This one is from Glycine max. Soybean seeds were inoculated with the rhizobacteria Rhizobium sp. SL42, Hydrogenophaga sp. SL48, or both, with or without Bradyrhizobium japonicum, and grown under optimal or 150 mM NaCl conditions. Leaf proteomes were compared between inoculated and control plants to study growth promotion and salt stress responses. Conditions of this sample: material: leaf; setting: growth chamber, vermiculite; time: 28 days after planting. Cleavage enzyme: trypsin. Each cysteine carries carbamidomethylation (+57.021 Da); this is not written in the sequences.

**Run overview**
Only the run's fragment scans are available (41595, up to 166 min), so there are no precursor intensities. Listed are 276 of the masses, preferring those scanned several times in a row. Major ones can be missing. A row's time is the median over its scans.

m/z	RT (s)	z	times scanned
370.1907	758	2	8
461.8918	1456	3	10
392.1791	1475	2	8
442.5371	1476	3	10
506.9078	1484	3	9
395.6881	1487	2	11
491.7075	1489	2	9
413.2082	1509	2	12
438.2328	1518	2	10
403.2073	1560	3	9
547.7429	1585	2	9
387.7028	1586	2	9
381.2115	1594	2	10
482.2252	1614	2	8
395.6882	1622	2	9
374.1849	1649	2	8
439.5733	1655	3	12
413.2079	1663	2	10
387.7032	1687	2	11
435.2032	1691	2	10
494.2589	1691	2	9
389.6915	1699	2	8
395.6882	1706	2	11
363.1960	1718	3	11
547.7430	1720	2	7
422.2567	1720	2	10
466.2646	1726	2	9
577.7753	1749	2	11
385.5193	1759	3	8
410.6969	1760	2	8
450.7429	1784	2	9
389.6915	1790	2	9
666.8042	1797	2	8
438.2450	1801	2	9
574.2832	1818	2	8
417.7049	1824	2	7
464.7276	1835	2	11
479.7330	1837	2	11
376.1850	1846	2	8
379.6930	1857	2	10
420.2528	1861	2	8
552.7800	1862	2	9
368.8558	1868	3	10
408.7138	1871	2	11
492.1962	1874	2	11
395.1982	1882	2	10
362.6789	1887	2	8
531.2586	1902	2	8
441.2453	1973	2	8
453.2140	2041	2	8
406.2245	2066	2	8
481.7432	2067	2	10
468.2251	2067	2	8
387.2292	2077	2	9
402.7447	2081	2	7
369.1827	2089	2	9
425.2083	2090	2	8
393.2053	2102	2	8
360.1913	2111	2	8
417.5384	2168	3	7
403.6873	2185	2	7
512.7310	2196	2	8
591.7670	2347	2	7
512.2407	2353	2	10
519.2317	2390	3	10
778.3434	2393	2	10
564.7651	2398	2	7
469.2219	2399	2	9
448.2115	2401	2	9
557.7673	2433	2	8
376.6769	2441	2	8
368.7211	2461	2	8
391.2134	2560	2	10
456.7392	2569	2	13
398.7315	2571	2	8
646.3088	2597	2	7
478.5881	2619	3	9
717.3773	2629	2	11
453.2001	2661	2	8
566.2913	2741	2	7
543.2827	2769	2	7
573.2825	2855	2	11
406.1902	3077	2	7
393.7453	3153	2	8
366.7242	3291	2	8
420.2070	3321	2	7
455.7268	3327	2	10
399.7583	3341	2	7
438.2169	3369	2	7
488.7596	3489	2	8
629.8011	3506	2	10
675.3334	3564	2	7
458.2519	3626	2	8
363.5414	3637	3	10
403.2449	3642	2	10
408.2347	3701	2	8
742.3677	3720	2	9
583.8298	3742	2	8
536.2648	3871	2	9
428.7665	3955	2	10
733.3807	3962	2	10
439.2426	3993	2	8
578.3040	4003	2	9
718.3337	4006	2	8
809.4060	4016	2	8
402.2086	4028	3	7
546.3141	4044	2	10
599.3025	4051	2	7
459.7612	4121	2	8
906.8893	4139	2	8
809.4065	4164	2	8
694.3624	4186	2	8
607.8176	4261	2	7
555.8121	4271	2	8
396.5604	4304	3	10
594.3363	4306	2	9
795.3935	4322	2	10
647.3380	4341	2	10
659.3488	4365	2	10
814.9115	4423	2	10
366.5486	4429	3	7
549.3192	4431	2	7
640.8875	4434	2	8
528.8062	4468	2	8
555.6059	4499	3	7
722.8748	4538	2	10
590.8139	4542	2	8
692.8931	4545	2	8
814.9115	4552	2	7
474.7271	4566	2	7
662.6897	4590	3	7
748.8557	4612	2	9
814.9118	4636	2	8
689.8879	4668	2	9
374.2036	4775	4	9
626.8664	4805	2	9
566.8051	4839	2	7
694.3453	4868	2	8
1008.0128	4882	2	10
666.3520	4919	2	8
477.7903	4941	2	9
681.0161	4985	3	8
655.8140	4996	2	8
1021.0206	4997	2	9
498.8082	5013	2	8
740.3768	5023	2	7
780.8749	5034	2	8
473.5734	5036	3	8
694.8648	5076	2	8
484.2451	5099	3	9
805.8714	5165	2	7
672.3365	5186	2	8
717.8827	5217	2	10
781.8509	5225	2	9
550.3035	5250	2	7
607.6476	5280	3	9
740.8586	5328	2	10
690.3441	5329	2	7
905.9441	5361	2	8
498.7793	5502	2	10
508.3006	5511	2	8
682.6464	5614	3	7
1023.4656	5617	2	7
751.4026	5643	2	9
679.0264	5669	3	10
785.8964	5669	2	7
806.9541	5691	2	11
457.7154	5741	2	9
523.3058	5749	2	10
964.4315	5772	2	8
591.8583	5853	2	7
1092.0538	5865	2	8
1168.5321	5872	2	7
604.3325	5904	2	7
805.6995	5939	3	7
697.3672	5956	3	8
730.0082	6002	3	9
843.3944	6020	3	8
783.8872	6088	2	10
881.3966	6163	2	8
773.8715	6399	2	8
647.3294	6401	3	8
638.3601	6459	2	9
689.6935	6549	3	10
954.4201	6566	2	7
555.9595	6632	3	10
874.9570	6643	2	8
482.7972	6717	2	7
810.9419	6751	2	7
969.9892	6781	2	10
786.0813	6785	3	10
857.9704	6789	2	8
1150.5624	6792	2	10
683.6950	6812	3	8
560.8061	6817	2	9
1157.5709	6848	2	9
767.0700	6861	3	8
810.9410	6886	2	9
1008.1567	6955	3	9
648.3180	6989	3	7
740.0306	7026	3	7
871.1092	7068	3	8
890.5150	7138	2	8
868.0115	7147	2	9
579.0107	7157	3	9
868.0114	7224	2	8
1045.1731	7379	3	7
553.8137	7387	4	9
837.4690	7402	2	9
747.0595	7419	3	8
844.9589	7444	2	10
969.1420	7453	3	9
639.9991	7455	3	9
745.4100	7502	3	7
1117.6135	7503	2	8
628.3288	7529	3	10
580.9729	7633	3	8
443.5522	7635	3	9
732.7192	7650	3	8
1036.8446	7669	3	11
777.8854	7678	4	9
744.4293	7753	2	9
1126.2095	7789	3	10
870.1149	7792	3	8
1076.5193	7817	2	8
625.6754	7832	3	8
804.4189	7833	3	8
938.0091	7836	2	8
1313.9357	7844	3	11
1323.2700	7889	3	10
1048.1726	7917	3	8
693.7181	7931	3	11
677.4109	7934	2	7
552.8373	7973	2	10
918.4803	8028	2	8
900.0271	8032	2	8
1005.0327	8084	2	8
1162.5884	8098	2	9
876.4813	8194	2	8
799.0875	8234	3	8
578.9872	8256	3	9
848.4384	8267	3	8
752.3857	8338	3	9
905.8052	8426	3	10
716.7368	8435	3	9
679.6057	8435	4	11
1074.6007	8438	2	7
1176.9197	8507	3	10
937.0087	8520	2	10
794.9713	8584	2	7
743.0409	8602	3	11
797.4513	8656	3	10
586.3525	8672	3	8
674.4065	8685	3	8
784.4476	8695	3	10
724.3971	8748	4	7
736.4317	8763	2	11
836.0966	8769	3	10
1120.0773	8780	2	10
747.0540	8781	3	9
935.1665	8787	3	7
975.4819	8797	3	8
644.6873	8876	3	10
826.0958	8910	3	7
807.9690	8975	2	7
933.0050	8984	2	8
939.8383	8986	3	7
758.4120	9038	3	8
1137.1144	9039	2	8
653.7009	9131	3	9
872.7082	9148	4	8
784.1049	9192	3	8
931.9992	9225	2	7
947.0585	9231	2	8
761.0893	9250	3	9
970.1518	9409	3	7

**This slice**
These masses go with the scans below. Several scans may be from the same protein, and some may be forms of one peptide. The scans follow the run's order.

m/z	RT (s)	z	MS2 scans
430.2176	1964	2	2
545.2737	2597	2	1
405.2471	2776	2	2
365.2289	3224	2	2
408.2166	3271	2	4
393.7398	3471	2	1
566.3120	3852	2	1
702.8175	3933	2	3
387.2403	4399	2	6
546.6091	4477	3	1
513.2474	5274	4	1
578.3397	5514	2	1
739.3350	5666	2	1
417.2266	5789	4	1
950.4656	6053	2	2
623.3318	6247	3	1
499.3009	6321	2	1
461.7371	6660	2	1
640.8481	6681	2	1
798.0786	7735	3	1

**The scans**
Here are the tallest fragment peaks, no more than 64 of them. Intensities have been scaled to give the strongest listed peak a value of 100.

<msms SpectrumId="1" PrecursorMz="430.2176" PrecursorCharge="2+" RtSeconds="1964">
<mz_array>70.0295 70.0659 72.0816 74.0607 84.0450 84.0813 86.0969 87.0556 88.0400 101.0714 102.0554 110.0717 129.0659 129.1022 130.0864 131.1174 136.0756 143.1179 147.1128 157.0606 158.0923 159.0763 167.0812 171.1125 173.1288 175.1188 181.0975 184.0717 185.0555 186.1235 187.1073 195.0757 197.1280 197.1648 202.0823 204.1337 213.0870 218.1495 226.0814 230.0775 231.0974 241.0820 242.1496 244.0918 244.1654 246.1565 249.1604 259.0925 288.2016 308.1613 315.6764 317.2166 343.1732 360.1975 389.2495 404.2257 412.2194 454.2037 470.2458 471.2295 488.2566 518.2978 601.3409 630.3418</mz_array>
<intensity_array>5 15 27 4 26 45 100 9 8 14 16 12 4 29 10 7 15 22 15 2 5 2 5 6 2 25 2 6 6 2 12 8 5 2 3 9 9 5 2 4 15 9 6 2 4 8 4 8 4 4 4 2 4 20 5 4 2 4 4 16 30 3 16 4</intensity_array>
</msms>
Proposed sequence: EEIQNAR - confident
Source protein: a variant or close relative of Probable N-acetyl-gamma-glutamyl-phosphate reductase, chloroplastic (LOC100788347, I1KL32)
Ions assigned: 84.0450 is immonium E-H2O | 86.0969 is immonium L/I | 87.0556 is immonium N | 101.0714 is immonium Q | 102.0554 is a1 | 158.0923 is y1-NH3 | 175.1188 is y1 | 231.0974 is a2 | 241.0820 is b2-H2O | 246.1565 is y2 | 259.0925 is b2 | 343.1732 is y3-NH3 | 360.1975 is y3 | 470.2458 is y4-H2O | 471.2295 is y4-NH3 | 488.2566 is y4 | 601.3409 is y5

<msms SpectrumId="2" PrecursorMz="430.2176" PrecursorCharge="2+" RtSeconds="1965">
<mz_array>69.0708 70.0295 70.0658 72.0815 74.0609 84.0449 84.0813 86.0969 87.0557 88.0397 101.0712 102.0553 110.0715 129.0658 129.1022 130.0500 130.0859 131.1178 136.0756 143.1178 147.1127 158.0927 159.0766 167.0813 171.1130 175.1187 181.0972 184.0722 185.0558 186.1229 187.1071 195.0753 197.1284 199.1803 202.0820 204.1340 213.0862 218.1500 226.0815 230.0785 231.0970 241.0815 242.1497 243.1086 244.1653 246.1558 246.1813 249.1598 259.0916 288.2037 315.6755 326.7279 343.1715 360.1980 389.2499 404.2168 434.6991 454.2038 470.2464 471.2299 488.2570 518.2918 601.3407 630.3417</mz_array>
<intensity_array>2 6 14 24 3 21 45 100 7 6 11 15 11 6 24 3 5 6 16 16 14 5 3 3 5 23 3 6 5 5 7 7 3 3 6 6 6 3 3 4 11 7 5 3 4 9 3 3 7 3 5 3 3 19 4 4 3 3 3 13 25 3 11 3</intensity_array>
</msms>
The same precursor as scan 1 and at about the same time. Shared peaks include scan 1's b2, y1, y2, y3, y4 and y5.
Proposed sequence: EEIQNAR - confident
Source protein: a variant or close relative of Probable N-acetyl-gamma-glutamyl-phosphate reductase, chloroplastic (LOC100788347, I1KL32)
Ions assigned: 84.0449 is immonium E-H2O | 86.0969 is immonium L/I | 87.0557 is immonium N | 101.0712 is immonium Q | 102.0553 is a1 | 158.0927 is y1-NH3 | 175.1187 is y1 | 231.0970 is a2 | 241.0815 is b2-H2O | 242.1497 is internal-IQ | 243.1086 is internal-QN | 246.1558 is y2 | 259.0916 is b2 | 343.1715 is y3-NH3 | 360.1980 is y3 | 470.2464 is y4-H2O | 471.2299 is y4-NH3 | 488.2570 is y4 | 601.3407 is y5

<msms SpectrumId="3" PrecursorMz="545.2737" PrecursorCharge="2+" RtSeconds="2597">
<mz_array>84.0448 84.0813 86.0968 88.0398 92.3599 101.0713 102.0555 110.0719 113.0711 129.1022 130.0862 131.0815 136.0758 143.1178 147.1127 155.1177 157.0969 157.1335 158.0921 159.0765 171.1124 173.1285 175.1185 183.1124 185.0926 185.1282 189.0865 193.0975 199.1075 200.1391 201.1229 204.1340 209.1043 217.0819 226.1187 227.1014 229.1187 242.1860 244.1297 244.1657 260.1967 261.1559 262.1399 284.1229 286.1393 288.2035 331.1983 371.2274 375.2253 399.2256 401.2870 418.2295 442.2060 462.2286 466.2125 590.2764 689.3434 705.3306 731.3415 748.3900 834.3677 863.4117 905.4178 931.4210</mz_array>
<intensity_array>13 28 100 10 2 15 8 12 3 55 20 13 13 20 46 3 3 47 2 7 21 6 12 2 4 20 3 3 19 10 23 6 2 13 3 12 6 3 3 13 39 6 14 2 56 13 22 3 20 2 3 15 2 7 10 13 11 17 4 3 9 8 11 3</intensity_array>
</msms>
Proposed sequence: ALSEVGDSPSK - confident
Source protein: Pectin acetylesterase (LOC100776802, I1MLY5)
Ions assigned: 84.0448 is immonium E-H2O | 84.0813 is immonium K-NH3 | 86.0968 is immonium L/I | 88.0398 is immonium D | 102.0555 is immonium E | 129.1022 is y1-H2O | 130.0862 is y1-NH3 | 147.1127 is y1 | 157.1335 is a2 | 185.1282 is b2 | 244.1657 is a3 | 286.1393 is internal-EVG | 331.1983 is y3 | 418.2295 is y4 | 590.2764 is y6 | 689.3434 is y7 | 905.4178 is y9

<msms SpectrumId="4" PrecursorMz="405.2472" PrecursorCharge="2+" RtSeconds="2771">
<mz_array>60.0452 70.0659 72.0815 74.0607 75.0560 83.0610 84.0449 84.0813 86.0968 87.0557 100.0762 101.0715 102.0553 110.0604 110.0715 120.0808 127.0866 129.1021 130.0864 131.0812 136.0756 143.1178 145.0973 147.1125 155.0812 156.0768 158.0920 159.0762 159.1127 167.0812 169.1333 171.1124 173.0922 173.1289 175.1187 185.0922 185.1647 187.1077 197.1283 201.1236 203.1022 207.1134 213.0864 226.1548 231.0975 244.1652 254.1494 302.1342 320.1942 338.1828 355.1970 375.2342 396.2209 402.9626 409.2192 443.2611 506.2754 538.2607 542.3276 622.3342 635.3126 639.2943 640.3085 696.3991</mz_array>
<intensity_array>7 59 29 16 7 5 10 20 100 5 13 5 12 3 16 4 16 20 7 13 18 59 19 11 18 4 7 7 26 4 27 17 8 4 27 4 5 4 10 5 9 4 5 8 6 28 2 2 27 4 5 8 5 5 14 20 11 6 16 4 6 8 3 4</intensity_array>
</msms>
Proposed sequence: LGPVAQPK - confident
Source protein: Peptidase A1 domain-containing protein (LOC100819698, C6TC36)
Ions assigned: 70.0659 is immonium P | 72.0815 is immonium V | 84.0449 is immonium Q-NH3 | 84.0813 is immonium K-NH3 | 86.0968 is immonium L/I | 101.0715 is immonium Q | 127.0866 is internal-GP-CO | 129.1021 is y1-H2O | 130.0864 is y1-NH3 | 143.1178 is a2 | 147.1125 is y1 | 155.0812 is internal-GP | 169.1333 is internal-PV-CO | 171.1124 is b2 | 197.1283 is internal-PV | 226.1548 is y2-H2O | 244.1652 is y2 | 254.1494 is internal-GPV | 320.1942 is y6^2 | 355.1970 is y3-NH3 | 396.2209 is internal-PVAQ | 443.2611 is y4 | 542.3276 is y5 | 696.3991 is y7
Apparently also in the isolation window: ATEMSIR, charge 2, m/z 404.20; its peaks: 173.0922 is b2 | 175.1187 is y1 | 302.1342 is b3 | 375.2342 is y3 | 506.2754 is y4 | 635.3126 is y5

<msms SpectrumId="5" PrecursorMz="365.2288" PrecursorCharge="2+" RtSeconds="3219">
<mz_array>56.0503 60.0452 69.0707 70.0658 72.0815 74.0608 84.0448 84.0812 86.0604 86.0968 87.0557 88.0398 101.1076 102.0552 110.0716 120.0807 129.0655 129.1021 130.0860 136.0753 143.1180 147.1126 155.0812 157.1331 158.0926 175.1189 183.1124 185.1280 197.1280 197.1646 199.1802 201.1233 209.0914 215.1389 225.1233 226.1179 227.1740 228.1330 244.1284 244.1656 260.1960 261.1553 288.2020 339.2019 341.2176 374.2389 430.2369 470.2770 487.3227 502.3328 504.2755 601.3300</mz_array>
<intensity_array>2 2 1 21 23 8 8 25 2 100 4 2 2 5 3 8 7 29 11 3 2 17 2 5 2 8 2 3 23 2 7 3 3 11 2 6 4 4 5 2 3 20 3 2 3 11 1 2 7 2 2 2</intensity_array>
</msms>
Proposed sequence: GGLLELK - possible
Source protein: a variant or close relative of Probable N-acetyl-gamma-glutamyl-phosphate reductase, chloroplastic (LOC100788347, I1KL32), if the peptide is right
Ions assigned: 84.0448 is immonium E-H2O | 84.0812 is immonium K-NH3 | 86.0968 is immonium L/I | 87.0557 is a2 | 101.1076 is immonium K | 102.0552 is immonium E | 129.1021 is y1-H2O | 130.0860 is y1-NH3 | 147.1126 is y1 | 228.1330 is b3 | 260.1960 is y2 | 341.2176 is b4

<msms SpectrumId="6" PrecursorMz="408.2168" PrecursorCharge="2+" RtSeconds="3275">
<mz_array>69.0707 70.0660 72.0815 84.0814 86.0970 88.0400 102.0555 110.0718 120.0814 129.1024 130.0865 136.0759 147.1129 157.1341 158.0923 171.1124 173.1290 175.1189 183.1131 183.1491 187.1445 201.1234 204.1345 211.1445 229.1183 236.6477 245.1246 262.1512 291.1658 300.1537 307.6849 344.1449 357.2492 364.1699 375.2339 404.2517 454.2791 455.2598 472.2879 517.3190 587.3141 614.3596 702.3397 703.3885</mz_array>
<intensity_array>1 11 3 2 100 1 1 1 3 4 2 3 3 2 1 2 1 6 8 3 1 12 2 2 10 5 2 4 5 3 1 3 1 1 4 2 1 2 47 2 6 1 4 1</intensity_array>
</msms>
Proposed sequence: LDDPISR - confident
Source protein: Embryo-specific protein ATS3B (LOC100499779, C6SWF6)
Ions assigned: 70.0660 is immonium P | 86.0970 is immonium L/I | 88.0400 is immonium D | 158.0923 is y1-NH3 | 175.1189 is y1 | 183.1491 is internal-PI-CO | 201.1234 is a2 | 211.1445 is internal-PI | 229.1183 is b2 | 236.6477 is y4^2 | 245.1246 is y2-NH3 | 262.1512 is y2 | 344.1449 is b3 | 375.2339 is y3 | 454.2791 is y4-H2O | 455.2598 is y4-NH3 | 472.2879 is y4 | 587.3141 is y5 | 702.3397 is y6

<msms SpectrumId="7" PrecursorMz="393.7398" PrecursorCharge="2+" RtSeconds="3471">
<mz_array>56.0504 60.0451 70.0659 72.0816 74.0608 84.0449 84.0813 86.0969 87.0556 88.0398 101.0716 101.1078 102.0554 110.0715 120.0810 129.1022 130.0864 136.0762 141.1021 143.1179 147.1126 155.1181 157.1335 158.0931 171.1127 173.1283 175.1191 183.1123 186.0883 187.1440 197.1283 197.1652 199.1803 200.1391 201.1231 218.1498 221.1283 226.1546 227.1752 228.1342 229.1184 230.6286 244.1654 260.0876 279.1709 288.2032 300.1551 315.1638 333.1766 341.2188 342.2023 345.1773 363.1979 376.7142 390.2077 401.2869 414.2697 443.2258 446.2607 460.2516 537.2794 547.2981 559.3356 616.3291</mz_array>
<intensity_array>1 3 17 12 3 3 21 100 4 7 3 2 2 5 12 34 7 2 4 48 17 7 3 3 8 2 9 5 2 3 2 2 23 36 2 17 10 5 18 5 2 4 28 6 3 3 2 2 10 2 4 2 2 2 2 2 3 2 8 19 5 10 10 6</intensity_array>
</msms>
Proposed sequence: NIIIDAK - probable
Source protein: Probable N-acetyl-gamma-glutamyl-phosphate reductase, chloroplastic (LOC100788347, I1KL32)
Ions assigned: 84.0813 is immonium K-NH3 | 86.0969 is immonium L/I | 87.0556 is a1 | 88.0398 is immonium D | 101.1078 is immonium K | 129.1022 is y1-H2O | 130.0864 is y1-NH3 | 147.1126 is y1 | 200.1391 is a2 | 201.1231 is y2-NH3 | 218.1498 is y2 | 228.1342 is b2 | 300.1551 is internal-IDA | 315.1638 is y3-H2O | 333.1766 is y3 | 341.2188 is b3 | 342.2023 is internal-IID | 446.2607 is y4

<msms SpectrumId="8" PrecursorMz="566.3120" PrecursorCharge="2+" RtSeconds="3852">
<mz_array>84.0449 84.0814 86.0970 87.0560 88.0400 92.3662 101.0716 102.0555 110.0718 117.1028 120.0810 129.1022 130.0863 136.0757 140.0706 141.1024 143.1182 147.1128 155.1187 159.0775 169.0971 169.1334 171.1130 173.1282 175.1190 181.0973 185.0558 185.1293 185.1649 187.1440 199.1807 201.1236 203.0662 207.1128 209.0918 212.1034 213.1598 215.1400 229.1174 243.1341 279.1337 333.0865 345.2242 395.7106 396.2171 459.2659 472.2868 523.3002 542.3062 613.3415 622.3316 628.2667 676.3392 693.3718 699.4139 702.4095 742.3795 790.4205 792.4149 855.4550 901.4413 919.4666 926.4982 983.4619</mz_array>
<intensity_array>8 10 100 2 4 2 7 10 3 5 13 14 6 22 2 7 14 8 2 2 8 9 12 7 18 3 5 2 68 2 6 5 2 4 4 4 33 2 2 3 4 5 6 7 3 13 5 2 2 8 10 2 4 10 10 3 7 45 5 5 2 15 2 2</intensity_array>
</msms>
Proposed sequence: LVEPAYNAVR - confident
Source protein: Peptidase A1 domain-containing protein (LOC100819698, C6TC36)
Ions assigned: 84.0449 is immonium E-H2O | 86.0970 is immonium L/I | 87.0560 is immonium N | 102.0555 is immonium E | 136.0757 is immonium Y | 141.1024 is internal-PA-CO | 143.1182 is internal-AV-CO | 169.0971 is internal-PA | 171.1130 is internal-AV | 175.1190 is y1 | 185.1649 is a2 | 201.1236 is internal-VE-CO | 213.1598 is b2 | 229.1174 is internal-VE | 345.2242 is y3 | 395.7106 is y7^2 | 459.2659 is y4 | 622.3316 is y5 | 676.3392 is y6-NH3 | 693.3718 is y6 | 790.4205 is y7 | 919.4666 is y8

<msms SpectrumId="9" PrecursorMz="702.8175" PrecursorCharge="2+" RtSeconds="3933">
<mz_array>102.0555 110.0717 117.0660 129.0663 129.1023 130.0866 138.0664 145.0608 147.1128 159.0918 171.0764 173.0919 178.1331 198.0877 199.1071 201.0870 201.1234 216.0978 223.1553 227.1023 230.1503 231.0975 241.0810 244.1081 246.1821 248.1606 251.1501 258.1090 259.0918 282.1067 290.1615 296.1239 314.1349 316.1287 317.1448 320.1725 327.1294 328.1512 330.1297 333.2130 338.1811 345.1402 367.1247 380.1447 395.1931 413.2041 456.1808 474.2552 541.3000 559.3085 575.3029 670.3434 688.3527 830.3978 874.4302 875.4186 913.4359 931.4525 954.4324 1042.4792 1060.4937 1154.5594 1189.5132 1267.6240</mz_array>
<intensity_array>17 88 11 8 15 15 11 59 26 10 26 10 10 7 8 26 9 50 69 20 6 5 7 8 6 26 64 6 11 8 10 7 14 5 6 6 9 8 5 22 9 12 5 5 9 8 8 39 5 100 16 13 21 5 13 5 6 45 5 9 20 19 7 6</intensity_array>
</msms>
Proposed sequence: SGAEEGWEPESVK - confident
Source protein: Embryo-specific protein ATS3B (LOC100499779, C6SWF6)
Ions assigned: 102.0555 is immonium E | 117.0660 is a2 | 129.0663 is internal-GA | 129.1023 is y1-H2O | 130.0866 is y1-NH3 | 145.0608 is b2 | 147.1128 is y1 | 159.0918 is immonium W | 173.0919 is internal-AE-CO | 198.0877 is b3-H2O | 199.1071 is internal-EP-CO | 201.0870 is internal-AE | 216.0978 is b3 | 227.1023 is internal-EP | 231.0975 is internal-EE-CO | 241.0810 is internal-EE-H2O | 244.1081 is internal-GW | 246.1821 is y2 | 258.1090 is internal-GAE | 259.0918 is internal-EE | 296.1239 is internal-PES-H2O | 314.1349 is internal-PES | 316.1287 is internal-WE | 317.1448 is a4 | 327.1294 is b4-H2O | 330.1297 is internal-AEE | 333.2130 is y3 | 345.1402 is b4 | 413.2041 is internal-PESV | 541.3000 is y5-H2O | 559.3085 is y5 | 670.3434 is y6-H2O | 688.3527 is y6 | 874.4302 is y7 | 913.4359 is y8-H2O | 931.4525 is y8 | 1042.4792 is y9-H2O | 1060.4937 is y9

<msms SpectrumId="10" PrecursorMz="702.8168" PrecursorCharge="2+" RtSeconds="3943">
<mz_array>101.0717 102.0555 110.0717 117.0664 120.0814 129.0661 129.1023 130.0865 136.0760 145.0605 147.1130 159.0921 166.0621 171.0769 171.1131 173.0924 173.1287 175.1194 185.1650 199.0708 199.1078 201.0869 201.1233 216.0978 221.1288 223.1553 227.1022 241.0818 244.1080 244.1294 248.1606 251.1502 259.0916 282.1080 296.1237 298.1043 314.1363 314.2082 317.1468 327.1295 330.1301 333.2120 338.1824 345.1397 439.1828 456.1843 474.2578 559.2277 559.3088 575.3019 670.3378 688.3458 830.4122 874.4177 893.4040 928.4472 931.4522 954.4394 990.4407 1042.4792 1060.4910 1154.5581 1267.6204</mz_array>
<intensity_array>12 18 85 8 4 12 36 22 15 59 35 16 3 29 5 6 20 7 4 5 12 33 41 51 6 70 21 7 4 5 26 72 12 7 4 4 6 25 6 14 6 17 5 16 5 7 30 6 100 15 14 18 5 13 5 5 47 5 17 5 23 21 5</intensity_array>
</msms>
Same precursor as scan 9 and at about the same time. Shared peaks include scan 9's b4, y1, y3, y5, y6, y7, y8 and y9.
Proposed sequence: SGAEEGWEPESVK - confident
Source protein: Embryo-specific protein ATS3B (LOC100499779, C6SWF6)
Ions assigned: 102.0555 is immonium E | 117.0664 is a2 | 129.1023 is y1-H2O | 130.0865 is y1-NH3 | 145.0605 is b2 | 147.1130 is y1 | 159.0921 is immonium W | 216.0978 is b3 | 296.1237 is internal-PES-H2O | 314.1363 is internal-PES | 317.1468 is a4 | 327.1295 is b4-H2O | 330.1301 is internal-AEE | 333.2120 is y3 | 345.1397 is b4 | 559.3088 is y5 | 670.3378 is y6-H2O | 688.3458 is y6 | 874.4177 is y7 | 931.4522 is y8 | 1042.4792 is y9-H2O | 1060.4910 is y9

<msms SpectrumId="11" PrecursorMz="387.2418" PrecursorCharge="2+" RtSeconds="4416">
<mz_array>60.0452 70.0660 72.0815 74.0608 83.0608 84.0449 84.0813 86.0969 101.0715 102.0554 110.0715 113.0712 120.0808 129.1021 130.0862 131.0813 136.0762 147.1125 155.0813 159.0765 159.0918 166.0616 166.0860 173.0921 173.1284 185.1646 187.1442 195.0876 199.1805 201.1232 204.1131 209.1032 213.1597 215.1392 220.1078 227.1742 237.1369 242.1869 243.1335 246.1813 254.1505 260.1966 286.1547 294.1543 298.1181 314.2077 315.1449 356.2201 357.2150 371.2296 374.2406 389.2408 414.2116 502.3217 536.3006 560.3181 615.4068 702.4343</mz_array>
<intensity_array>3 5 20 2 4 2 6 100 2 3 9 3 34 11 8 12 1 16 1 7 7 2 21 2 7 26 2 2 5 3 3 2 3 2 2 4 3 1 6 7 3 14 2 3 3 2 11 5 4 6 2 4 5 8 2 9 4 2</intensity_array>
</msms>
Proposed sequence: ASLIELK - confident
Source protein: Probable N-acetyl-gamma-glutamyl-phosphate reductase, chloroplastic (LOC100788347, I1KL32)
Ions assigned: 60.0452 is immonium S | 84.0449 is immonium E-H2O | 84.0813 is immonium K-NH3 | 86.0969 is immonium L/I | 102.0554 is immonium E | 129.1021 is y1-H2O | 130.0862 is y1-NH3 | 131.0813 is a2 | 147.1125 is y1 | 159.0765 is b2 | 173.1284 is internal-SL-CO | 199.1805 is internal-LI-CO | 201.1232 is internal-SL | 215.1392 is internal-IE-CO | 227.1742 is internal-LI | 242.1869 is y2-H2O | 243.1335 is internal-IE | 254.1505 is b3-H2O | 260.1966 is y2 | 314.2077 is internal-SLI | 356.2201 is internal-LIE | 371.2296 is y3-H2O | 389.2408 is y3 | 502.3217 is y4 | 615.4068 is y5 | 702.4343 is y6

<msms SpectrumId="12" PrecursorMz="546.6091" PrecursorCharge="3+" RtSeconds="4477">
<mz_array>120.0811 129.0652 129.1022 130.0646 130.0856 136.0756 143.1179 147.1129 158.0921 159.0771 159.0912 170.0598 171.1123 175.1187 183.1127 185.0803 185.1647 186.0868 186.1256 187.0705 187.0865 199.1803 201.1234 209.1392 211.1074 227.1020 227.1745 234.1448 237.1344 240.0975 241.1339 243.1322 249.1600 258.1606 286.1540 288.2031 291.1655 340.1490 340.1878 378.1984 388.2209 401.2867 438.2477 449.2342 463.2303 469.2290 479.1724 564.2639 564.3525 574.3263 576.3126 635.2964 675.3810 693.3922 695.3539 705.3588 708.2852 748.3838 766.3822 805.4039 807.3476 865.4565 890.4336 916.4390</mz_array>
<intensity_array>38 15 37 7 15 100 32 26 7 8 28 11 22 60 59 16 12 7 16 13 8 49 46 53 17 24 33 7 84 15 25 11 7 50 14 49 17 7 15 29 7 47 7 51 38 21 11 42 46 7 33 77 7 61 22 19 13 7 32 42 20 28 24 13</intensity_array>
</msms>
Proposed sequence: HVPEIEQGLADASGSK - confident
Source protein: Probable N-acetyl-gamma-glutamyl-phosphate reductase, chloroplastic (LOC100788347, I1KL32)
Ions assigned: 129.1022 is y1-H2O | 130.0856 is y1-NH3 | 147.1129 is y1 | 209.1392 is a2 | 234.1448 is y2 | 237.1344 is b2 | 291.1655 is y3 | 340.1878 is internal-PEI | 378.1984 is y4 | 449.2342 is y5 | 463.2303 is b4 | 469.2290 is internal-PEIE | 564.2639 is y6 | 576.3126 is b5 | 635.2964 is y7 | 705.3588 is b6 | 748.3838 is y8 | 805.4039 is y9 | 890.4336 is b8 | 916.4390 is y10-NH3

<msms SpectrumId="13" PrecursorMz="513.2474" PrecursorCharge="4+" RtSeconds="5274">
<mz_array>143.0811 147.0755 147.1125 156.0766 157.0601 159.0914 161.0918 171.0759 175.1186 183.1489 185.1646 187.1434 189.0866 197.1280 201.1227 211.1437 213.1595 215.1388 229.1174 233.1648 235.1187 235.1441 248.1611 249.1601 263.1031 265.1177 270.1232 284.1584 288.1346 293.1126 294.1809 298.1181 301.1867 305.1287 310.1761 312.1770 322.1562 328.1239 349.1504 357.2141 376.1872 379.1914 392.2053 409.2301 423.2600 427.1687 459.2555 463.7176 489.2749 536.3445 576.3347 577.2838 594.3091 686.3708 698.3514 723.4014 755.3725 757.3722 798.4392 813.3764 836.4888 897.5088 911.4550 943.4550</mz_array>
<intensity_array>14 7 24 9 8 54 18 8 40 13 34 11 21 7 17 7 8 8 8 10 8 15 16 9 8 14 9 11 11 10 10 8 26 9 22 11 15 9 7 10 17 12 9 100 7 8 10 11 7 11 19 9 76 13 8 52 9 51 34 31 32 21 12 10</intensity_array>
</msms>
Proposed sequence: LKDLSEYEEWYGQPHR - confident
Source protein: Probable N-acetyl-gamma-glutamyl-phosphate reductase, chloroplastic (LOC100788347, I1KL32)
Ions assigned: 159.0914 is immonium W | 175.1186 is y1 | 312.1770 is y2 | 349.1504 is internal-YGQ | 357.2141 is b3 | 379.1914 is y6^2 | 392.2053 is y3-NH3 | 409.2301 is y3 | 463.7176 is y7-NH3^2 | 577.2838 is y5-NH3 | 594.3091 is y5 | 686.3708 is b6 | 757.3722 is y6 | 943.4550 is y7

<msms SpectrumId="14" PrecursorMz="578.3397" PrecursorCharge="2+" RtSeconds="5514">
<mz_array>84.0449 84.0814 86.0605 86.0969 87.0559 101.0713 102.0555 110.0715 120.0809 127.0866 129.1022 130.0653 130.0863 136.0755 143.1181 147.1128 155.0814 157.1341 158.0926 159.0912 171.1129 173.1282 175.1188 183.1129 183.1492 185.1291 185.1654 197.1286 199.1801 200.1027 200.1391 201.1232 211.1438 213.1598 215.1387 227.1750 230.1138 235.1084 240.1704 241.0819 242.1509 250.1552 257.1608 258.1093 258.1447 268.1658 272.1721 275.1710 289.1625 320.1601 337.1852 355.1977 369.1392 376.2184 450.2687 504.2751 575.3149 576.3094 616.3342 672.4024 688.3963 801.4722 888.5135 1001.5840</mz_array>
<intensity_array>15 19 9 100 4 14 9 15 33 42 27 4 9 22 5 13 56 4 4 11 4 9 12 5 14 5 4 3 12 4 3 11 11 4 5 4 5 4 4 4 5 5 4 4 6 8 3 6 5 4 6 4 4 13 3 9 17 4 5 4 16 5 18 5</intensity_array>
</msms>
Proposed sequence: GPLSLLAQTQK - confident
Source protein: Peptidase A1 domain-containing protein (LOC100819698, C6TC36)
Ions assigned: 84.0449 is immonium Q-NH3 | 84.0814 is immonium K-NH3 | 86.0969 is immonium L/I | 101.0713 is immonium Q | 127.0866 is a2 | 129.1022 is y1-H2O | 130.0863 is y1-NH3 | 147.1128 is y1 | 155.0814 is b2 | 157.1341 is internal-LA-CO | 173.1282 is internal-LS-CO | 183.1129 is internal-LS-H2O | 183.1492 is internal-PL-CO | 185.1291 is internal-LA | 199.1801 is internal-LL-CO | 200.1027 is internal-AQ | 201.1232 is internal-LS | 211.1438 is internal-PL | 227.1750 is internal-LL | 230.1138 is internal-QT | 240.1704 is a3 | 250.1552 is b3-H2O | 257.1608 is y2-H2O | 258.1447 is y2-NH3 | 268.1658 is b3 | 275.1710 is y2 | 337.1852 is b4-H2O | 355.1977 is b4 | 376.2184 is y3 | 450.2687 is b5-H2O | 504.2751 is y4 | 575.3149 is y5 | 688.3963 is y6 | 801.4722 is y7 | 888.5135 is y8

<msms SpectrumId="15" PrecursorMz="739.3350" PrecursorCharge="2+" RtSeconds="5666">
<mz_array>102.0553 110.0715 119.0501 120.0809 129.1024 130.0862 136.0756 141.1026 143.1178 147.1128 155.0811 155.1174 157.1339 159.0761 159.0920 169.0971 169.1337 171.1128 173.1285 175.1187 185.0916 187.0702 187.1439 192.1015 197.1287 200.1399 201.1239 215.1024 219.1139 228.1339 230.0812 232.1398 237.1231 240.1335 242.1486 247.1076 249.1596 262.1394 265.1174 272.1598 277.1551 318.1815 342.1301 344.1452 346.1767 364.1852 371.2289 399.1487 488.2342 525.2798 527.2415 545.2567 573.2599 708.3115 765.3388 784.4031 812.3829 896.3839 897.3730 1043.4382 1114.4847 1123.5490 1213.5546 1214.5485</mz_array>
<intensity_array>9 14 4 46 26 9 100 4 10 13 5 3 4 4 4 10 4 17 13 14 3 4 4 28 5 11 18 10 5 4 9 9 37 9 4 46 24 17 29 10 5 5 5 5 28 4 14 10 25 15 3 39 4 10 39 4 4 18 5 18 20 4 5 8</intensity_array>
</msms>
Proposed sequence: YTVAFMGYGPEDK - confident
Source protein: lactoylglutathione lyase (GLYI-3, I1JUU8)
Ions assigned: 102.0553 is immonium E | 120.0809 is immonium F | 129.1024 is y1-H2O | 130.0862 is y1-NH3 | 136.0756 is immonium Y | 143.1178 is internal-VA-CO | 147.1128 is y1 | 155.0811 is internal-GP | 171.1128 is internal-VA | 173.1285 is internal-TV-CO | 201.1239 is internal-TV | 219.1139 is internal-AF | 237.1231 is a2 | 247.1076 is b2-H2O | 262.1394 is y2 | 265.1174 is b2 | 272.1598 is internal-TVA | 318.1815 is internal-VAF | 342.1301 is internal-PED | 346.1767 is b3-H2O | 364.1852 is b3 | 399.1487 is internal-GPED | 488.2342 is y4 | 527.2415 is y5-H2O | 545.2567 is y5 | 708.3115 is y6 | 765.3388 is y7 | 896.3839 is y8 | 1043.4382 is y9 | 1114.4847 is y10 | 1213.5546 is y11

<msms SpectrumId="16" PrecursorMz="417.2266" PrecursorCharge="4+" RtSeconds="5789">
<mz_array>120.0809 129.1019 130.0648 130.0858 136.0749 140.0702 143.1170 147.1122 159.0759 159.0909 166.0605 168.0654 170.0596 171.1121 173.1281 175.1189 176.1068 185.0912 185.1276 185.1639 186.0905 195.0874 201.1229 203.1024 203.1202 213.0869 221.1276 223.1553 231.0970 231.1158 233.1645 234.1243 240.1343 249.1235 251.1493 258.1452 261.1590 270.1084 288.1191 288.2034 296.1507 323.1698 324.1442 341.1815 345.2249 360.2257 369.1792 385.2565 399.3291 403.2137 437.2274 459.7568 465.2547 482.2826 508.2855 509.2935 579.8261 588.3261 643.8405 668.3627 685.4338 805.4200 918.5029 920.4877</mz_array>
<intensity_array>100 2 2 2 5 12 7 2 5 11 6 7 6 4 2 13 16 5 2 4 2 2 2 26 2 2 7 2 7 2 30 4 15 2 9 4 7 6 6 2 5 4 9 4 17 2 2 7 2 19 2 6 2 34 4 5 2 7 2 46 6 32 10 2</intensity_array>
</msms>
Proposed sequence: LFTEGTVIHWHGIR - confident
Source protein: L-ascorbate oxidase (LOC100808812, A0A0R4J4T7)
Ions assigned: 120.0809 is immonium F | 143.1170 is internal-GI-CO | 159.0759 is internal-GT | 159.0909 is immonium W | 171.1121 is internal-GI | 173.1281 is internal-TV-CO | 175.1189 is y1 | 195.0874 is internal-HG | 201.1229 is internal-TV | 203.1024 is internal-TE-CO | 213.0869 is internal-TE-H2O | 221.1276 is internal-FT-CO | 223.1553 is internal-IH-CO | 231.0970 is internal-TE | 233.1645 is a2 | 240.1343 is internal-GTV-H2O | 249.1235 is internal-FT | 251.1493 is internal-IH | 258.1452 is internal-GTV | 261.1590 is b2 | 270.1084 is internal-TEG-H2O | 288.1191 is internal-TEG | 288.2034 is y2 | 296.1507 is internal-HW-CO | 324.1442 is internal-HW | 345.2249 is y3 | 403.2137 is y6^2 | 437.2274 is internal-IHW | 459.7568 is y7^2 | 465.2547 is y4-NH3 | 482.2826 is y4 | 509.2935 is y8^2 | 588.3261 is y10^2 | 643.8405 is y11-H2O^2 | 668.3627 is y5 | 805.4200 is y6 | 918.5029 is y7

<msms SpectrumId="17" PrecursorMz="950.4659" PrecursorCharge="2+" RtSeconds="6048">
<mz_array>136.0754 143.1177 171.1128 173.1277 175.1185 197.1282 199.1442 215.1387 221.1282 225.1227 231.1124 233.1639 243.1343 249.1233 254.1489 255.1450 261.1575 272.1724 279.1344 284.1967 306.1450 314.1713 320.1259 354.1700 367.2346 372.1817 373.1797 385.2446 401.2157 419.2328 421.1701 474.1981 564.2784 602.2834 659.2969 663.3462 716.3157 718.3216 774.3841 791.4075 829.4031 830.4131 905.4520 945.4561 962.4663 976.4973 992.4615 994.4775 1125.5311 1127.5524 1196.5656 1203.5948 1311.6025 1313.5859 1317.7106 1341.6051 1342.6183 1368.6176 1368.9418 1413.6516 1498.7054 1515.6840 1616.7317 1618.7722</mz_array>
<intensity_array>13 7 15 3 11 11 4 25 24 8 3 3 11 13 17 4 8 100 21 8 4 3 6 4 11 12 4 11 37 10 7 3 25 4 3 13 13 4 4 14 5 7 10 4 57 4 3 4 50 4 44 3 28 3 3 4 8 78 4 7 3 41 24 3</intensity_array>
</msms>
Proposed sequence: IGITFGDAYGNQVYEPR - confident
Source protein: Embryo-specific protein ATS3B (LOC100499779, C6SWF6)
Ions assigned: 136.0754 is immonium Y | 143.1177 is a2 | 171.1128 is b2 | 175.1185 is y1 | 197.1282 is internal-IT-H2O | 215.1387 is internal-IT | 221.1282 is internal-TF-CO | 231.1124 is internal-TF-H2O | 249.1233 is internal-TF | 255.1450 is y2-NH3 | 272.1724 is y2 | 284.1967 is b3 | 306.1450 is internal-TFG | 320.1259 is internal-FGD | 367.2346 is b4-H2O | 385.2446 is b4 | 401.2157 is y3 | 421.1701 is internal-TFGD | 564.2784 is y4 | 663.3462 is y5 | 774.3841 is y6-NH3 | 791.4075 is y6 | 905.4520 is y7 | 962.4663 is y8 | 1125.5311 is y9 | 1196.5656 is y10 | 1311.6025 is y11 | 1368.6176 is y12 | 1515.6840 is y13 | 1616.7317 is y14

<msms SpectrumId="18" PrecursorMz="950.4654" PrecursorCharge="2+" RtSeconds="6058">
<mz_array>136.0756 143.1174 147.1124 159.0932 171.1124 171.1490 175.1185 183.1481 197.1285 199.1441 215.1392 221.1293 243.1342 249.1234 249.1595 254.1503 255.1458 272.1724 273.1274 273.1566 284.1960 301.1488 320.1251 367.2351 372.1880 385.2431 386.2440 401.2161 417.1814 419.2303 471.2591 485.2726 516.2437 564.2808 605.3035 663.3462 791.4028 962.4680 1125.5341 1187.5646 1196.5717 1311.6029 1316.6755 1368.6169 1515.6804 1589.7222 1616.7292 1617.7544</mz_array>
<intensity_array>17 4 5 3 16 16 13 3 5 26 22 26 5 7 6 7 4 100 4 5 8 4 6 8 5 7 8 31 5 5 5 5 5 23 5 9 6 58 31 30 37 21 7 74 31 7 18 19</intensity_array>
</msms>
Same precursor as scan 17 and at about the same time. Shared peaks include scan 17's y6, y8, y9, y10, y11, y12, y13 and y14.
Proposed sequence: IGITFGDAYGNQVYEPR - confident
Source protein: Embryo-specific protein ATS3B (LOC100499779, C6SWF6)
Ions assigned: 136.0756 is immonium Y | 143.1174 is a2 | 171.1124 is b2 | 175.1185 is y1 | 197.1285 is internal-IT-H2O | 215.1392 is internal-IT | 221.1293 is internal-TF-CO | 249.1234 is internal-TF | 255.1458 is y2-NH3 | 272.1724 is y2 | 284.1960 is b3 | 320.1251 is internal-FGD | 367.2351 is b4-H2O | 385.2431 is b4 | 401.2161 is y3 | 419.2303 is internal-GITF | 564.2808 is y4 | 663.3462 is y5 | 791.4028 is y6 | 962.4680 is y8 | 1125.5341 is y9 | 1196.5717 is y10 | 1311.6029 is y11 | 1368.6169 is y12 | 1515.6804 is y13 | 1616.7292 is y14

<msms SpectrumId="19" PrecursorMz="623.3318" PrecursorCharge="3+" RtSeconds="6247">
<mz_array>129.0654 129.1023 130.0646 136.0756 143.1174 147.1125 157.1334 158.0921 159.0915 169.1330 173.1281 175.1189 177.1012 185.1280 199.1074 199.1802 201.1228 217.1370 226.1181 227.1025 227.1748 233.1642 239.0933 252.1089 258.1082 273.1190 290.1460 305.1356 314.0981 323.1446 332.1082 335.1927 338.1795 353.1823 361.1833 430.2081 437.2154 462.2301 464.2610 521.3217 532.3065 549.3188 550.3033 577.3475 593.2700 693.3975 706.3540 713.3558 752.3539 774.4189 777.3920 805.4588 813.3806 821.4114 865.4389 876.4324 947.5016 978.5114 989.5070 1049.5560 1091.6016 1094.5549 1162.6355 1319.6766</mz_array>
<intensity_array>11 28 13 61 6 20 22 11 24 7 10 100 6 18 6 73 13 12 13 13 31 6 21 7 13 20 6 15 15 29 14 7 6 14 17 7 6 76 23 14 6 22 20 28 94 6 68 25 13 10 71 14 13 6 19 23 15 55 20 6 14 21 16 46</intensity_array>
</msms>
Proposed sequence: LLANHPQFGIALMTADR - confident
Source protein: Probable N-acetyl-gamma-glutamyl-phosphate reductase, chloroplastic (LOC100788347, I1KL32)
Ions assigned: 157.1334 is internal-LA-CO | 158.0921 is y1-NH3 | 175.1189 is y1 | 185.1280 is internal-LA | 199.1802 is a2 | 226.1181 is internal-PQ | 227.1748 is b2 | 252.1089 is internal-NH | 273.1190 is y2-NH3 | 290.1460 is y2 | 323.1446 is internal-ANH | 361.1833 is y3 | 430.2081 is internal-PQFG | 462.2301 is y4 | 521.3217 is a5 | 549.3188 is b5 | 593.2700 is y5 | 706.3540 is y6 | 774.4189 is b7 | 777.3920 is y7 | 821.4114 is y15^2 | 947.5016 is y9 | 978.5114 is b9 | 1091.6016 is b10 | 1162.6355 is b11 | 1319.6766 is y12

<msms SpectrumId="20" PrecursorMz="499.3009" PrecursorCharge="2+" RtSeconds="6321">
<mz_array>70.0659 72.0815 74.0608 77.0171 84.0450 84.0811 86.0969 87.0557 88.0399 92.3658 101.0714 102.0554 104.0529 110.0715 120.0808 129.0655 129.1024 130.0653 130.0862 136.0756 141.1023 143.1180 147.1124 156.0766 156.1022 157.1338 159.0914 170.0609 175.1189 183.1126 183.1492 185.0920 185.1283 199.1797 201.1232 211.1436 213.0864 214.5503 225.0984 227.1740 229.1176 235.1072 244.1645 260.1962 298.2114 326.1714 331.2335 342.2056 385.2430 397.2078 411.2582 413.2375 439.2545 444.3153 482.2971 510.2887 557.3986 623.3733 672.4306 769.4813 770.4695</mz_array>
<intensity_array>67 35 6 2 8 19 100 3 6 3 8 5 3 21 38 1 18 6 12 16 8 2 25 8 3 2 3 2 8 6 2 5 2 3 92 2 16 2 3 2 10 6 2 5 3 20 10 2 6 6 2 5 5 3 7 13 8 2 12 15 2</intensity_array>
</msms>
Proposed sequence: DLPDLIAIK - confident
Source protein: Probable N-acetyl-gamma-glutamyl-phosphate reductase, chloroplastic (LOC100788347, I1KL32)
Ions assigned: 70.0659 is immonium P | 84.0811 is immonium K-NH3 | 86.0969 is immonium L/I | 88.0399 is a1 | 129.1024 is y1-H2O | 130.0862 is y1-NH3 | 147.1124 is y1 | 157.1338 is internal-IA-CO | 183.1492 is internal-LP-CO | 185.0920 is internal-PD-CO | 185.1283 is internal-IA | 199.1797 is internal-LI-CO | 201.1232 is a2 | 211.1436 is internal-LP | 213.0864 is internal-PD | 227.1740 is internal-LI | 229.1176 is b2 | 260.1962 is y2 | 298.2114 is internal-LIA | 326.1714 is b3 | 331.2335 is y3 | 385.2430 is y7^2 | 413.2375 is internal-DLIA | 439.2545 is internal-LPDL | 444.3153 is y4 | 510.2887 is internal-PDLIA | 557.3986 is y5 | 623.3733 is internal-PDLIAI | 672.4306 is y6 | 769.4813 is y7

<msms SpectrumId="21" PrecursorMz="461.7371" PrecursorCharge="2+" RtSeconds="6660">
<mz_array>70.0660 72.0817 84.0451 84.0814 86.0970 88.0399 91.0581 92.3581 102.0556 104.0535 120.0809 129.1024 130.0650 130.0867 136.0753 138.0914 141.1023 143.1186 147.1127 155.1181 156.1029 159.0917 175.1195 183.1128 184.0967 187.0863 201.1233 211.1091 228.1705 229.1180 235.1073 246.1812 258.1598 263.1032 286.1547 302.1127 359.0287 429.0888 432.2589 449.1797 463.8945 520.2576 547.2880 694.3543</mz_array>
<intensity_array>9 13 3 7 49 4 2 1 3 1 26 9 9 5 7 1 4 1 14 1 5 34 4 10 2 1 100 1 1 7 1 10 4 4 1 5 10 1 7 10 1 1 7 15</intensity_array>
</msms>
Proposed sequence: DLFDWVK - confident
Source protein: lactoylglutathione lyase (GLYI-3, I1JUU8)
Ions assigned: 72.0817 is immonium V | 84.0814 is immonium K-NH3 | 86.0970 is immonium L/I | 88.0399 is a1 | 120.0809 is immonium F | 129.1024 is y1-H2O | 130.0867 is y1-NH3 | 147.1127 is y1 | 159.0917 is immonium W | 201.1233 is a2 | 211.1091 is b2-H2O | 228.1705 is y2-H2O | 229.1180 is b2 | 235.1073 is internal-FD-CO | 246.1812 is y2 | 258.1598 is internal-WV-CO | 263.1032 is internal-FD | 286.1547 is internal-WV | 302.1127 is internal-DW | 432.2589 is y3 | 449.1797 is internal-FDW | 547.2880 is y4 | 694.3543 is y5

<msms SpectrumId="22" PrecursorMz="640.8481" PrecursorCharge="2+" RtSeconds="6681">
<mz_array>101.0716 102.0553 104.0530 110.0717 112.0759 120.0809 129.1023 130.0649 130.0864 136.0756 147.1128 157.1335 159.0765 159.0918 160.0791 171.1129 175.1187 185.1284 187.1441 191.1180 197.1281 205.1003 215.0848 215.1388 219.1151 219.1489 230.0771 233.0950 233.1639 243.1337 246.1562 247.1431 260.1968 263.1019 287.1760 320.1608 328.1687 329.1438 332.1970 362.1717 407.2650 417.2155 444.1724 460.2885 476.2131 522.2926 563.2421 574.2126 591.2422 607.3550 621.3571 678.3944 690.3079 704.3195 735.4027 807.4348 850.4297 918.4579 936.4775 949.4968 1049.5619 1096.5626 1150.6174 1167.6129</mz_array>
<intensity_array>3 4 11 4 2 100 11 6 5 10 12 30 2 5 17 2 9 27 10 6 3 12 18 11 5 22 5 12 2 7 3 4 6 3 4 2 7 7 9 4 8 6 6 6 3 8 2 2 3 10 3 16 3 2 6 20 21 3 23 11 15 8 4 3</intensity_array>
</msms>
Proposed sequence: LAFVDNVDFLK - confident
Source protein: lactoylglutathione lyase (GLYI-3, I1JUU8)
Ions assigned: 120.0809 is immonium F | 129.1023 is y1-H2O | 130.0864 is y1-NH3 | 147.1128 is y1 | 157.1335 is a2 | 185.1284 is b2 | 219.1489 is internal-FV-CO | 230.0771 is internal-DN | 247.1431 is internal-FV | 260.1968 is y2 | 263.1019 is internal-DF | 329.1438 is internal-VDN | 332.1970 is b3 | 362.1717 is internal-FVD | 407.2650 is y3 | 444.1724 is internal-DNVD | 476.2131 is internal-FVDN | 522.2926 is y4 | 621.3571 is y5 | 735.4027 is y6 | 850.4297 is y7 | 949.4968 is y8 | 1096.5626 is y9 | 1167.6129 is y10

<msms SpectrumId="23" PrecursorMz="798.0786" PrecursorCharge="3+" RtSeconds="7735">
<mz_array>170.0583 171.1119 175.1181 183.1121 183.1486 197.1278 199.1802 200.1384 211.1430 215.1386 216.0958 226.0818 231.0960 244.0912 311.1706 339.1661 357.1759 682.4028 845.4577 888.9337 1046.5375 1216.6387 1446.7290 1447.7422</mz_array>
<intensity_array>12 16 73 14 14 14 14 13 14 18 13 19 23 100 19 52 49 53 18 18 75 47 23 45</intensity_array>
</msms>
Proposed sequence: ENLLFTEVTEGLNSYGVTLHR - probable
Source protein: Probable N-acetyl-gamma-glutamyl-phosphate reductase, chloroplastic (LOC100788347, I1KL32)
Ions assigned: 171.1119 is internal-GL | 175.1181 is y1 | 197.1278 is internal-TL-H2O | 215.1386 is internal-TL | 216.0958 is a2 | 226.0818 is b2-H2O | 231.0960 is internal-TE | 244.0912 is b2 | 339.1661 is b3-H2O | 357.1759 is b3 | 682.4028 is y6 | 845.4577 is y7 | 1046.5375 is y9 | 1216.6387 is y11 | 1446.7290 is y13

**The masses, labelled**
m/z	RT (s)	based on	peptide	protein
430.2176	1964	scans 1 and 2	EEIQNAR	a variant or close relative of Probable N-acetyl-gamma-glutamyl-phosphate reductase, chloroplastic (I1KL32)
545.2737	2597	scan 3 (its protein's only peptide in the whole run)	ALSEVGDSPSK	Pectin acetylesterase (I1MLY5) (rests on one peptide)
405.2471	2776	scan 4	LGPVAQPK	Peptidase A1 domain-containing protein (C6TC36)
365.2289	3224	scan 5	GGLLELK (only a guess)	a variant or close relative of Probable N-acetyl-gamma-glutamyl-phosphate reductase, chloroplastic (I1KL32), if the peptide is right
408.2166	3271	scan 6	LDDPISR	Embryo-specific protein ATS3B (C6SWF6)
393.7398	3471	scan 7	NIIIDAK	Probable N-acetyl-gamma-glutamyl-phosphate reductase, chloroplastic (I1KL32)
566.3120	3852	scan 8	LVEPAYNAVR	Peptidase A1 domain-containing protein (C6TC36)
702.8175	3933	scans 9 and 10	SGAEEGWEPESVK	Embryo-specific protein ATS3B (C6SWF6)
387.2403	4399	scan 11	ASLIELK	Probable N-acetyl-gamma-glutamyl-phosphate reductase, chloroplastic (I1KL32)
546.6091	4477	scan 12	HVPEIEQGLADASGSK	Probable N-acetyl-gamma-glutamyl-phosphate reductase, chloroplastic (I1KL32)
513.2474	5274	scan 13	LKDLSEYEEWYGQPHR	Probable N-acetyl-gamma-glutamyl-phosphate reductase, chloroplastic (I1KL32)
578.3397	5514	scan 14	GPLSLLAQTQK	Peptidase A1 domain-containing protein (C6TC36)
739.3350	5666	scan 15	YTVAFMGYGPEDK	GLYI-3
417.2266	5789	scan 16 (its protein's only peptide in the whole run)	LFTEGTVIHWHGIR	L-ascorbate oxidase (A0A0R4J4T7) (rests on one peptide)
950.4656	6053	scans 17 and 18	IGITFGDAYGNQVYEPR	Embryo-specific protein ATS3B (C6SWF6)
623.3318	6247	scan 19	LLANHPQFGIALMTADR	Probable N-acetyl-gamma-glutamyl-phosphate reductase, chloroplastic (I1KL32)
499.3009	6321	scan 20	DLPDLIAIK	Probable N-acetyl-gamma-glutamyl-phosphate reductase, chloroplastic (I1KL32)
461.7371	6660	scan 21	DLFDWVK	GLYI-3
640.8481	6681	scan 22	LAFVDNVDFLK	GLYI-3
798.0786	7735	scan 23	ENLLFTEVTEGLNSYGVTLHR	Probable N-acetyl-gamma-glutamyl-phosphate reductase, chloroplastic (I1KL32)

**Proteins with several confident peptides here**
- Scans 1, 2, 7, 11, 12, 13, 19, 20 and 23: 8 peptides of Probable N-acetyl-gamma-glutamyl-phosphate reductase, chloroplastic (LOC100788347, I1KL32) or of its close relatives. Scan 5 may belong here too.
- Scans 4, 8 and 14: 3 peptides of Peptidase A1 domain-containing protein (LOC100819698, C6TC36). These scans cover residues 223-233, 257-264 and 323-332 of its 437 residues.
- Scans 6, 9, 10, 17 and 18: 3 peptides of Embryo-specific protein ATS3B (LOC100499779, C6SWF6). These scans cover residues 68-91 and 119-131 of its 189 residues.
- Scans 15, 21 and 22: 3 peptides of lactoylglutathione lyase (GLYI-3, I1JUU8). These scans cover residues 73-79, 251-263 and 333-343 of its 346 residues.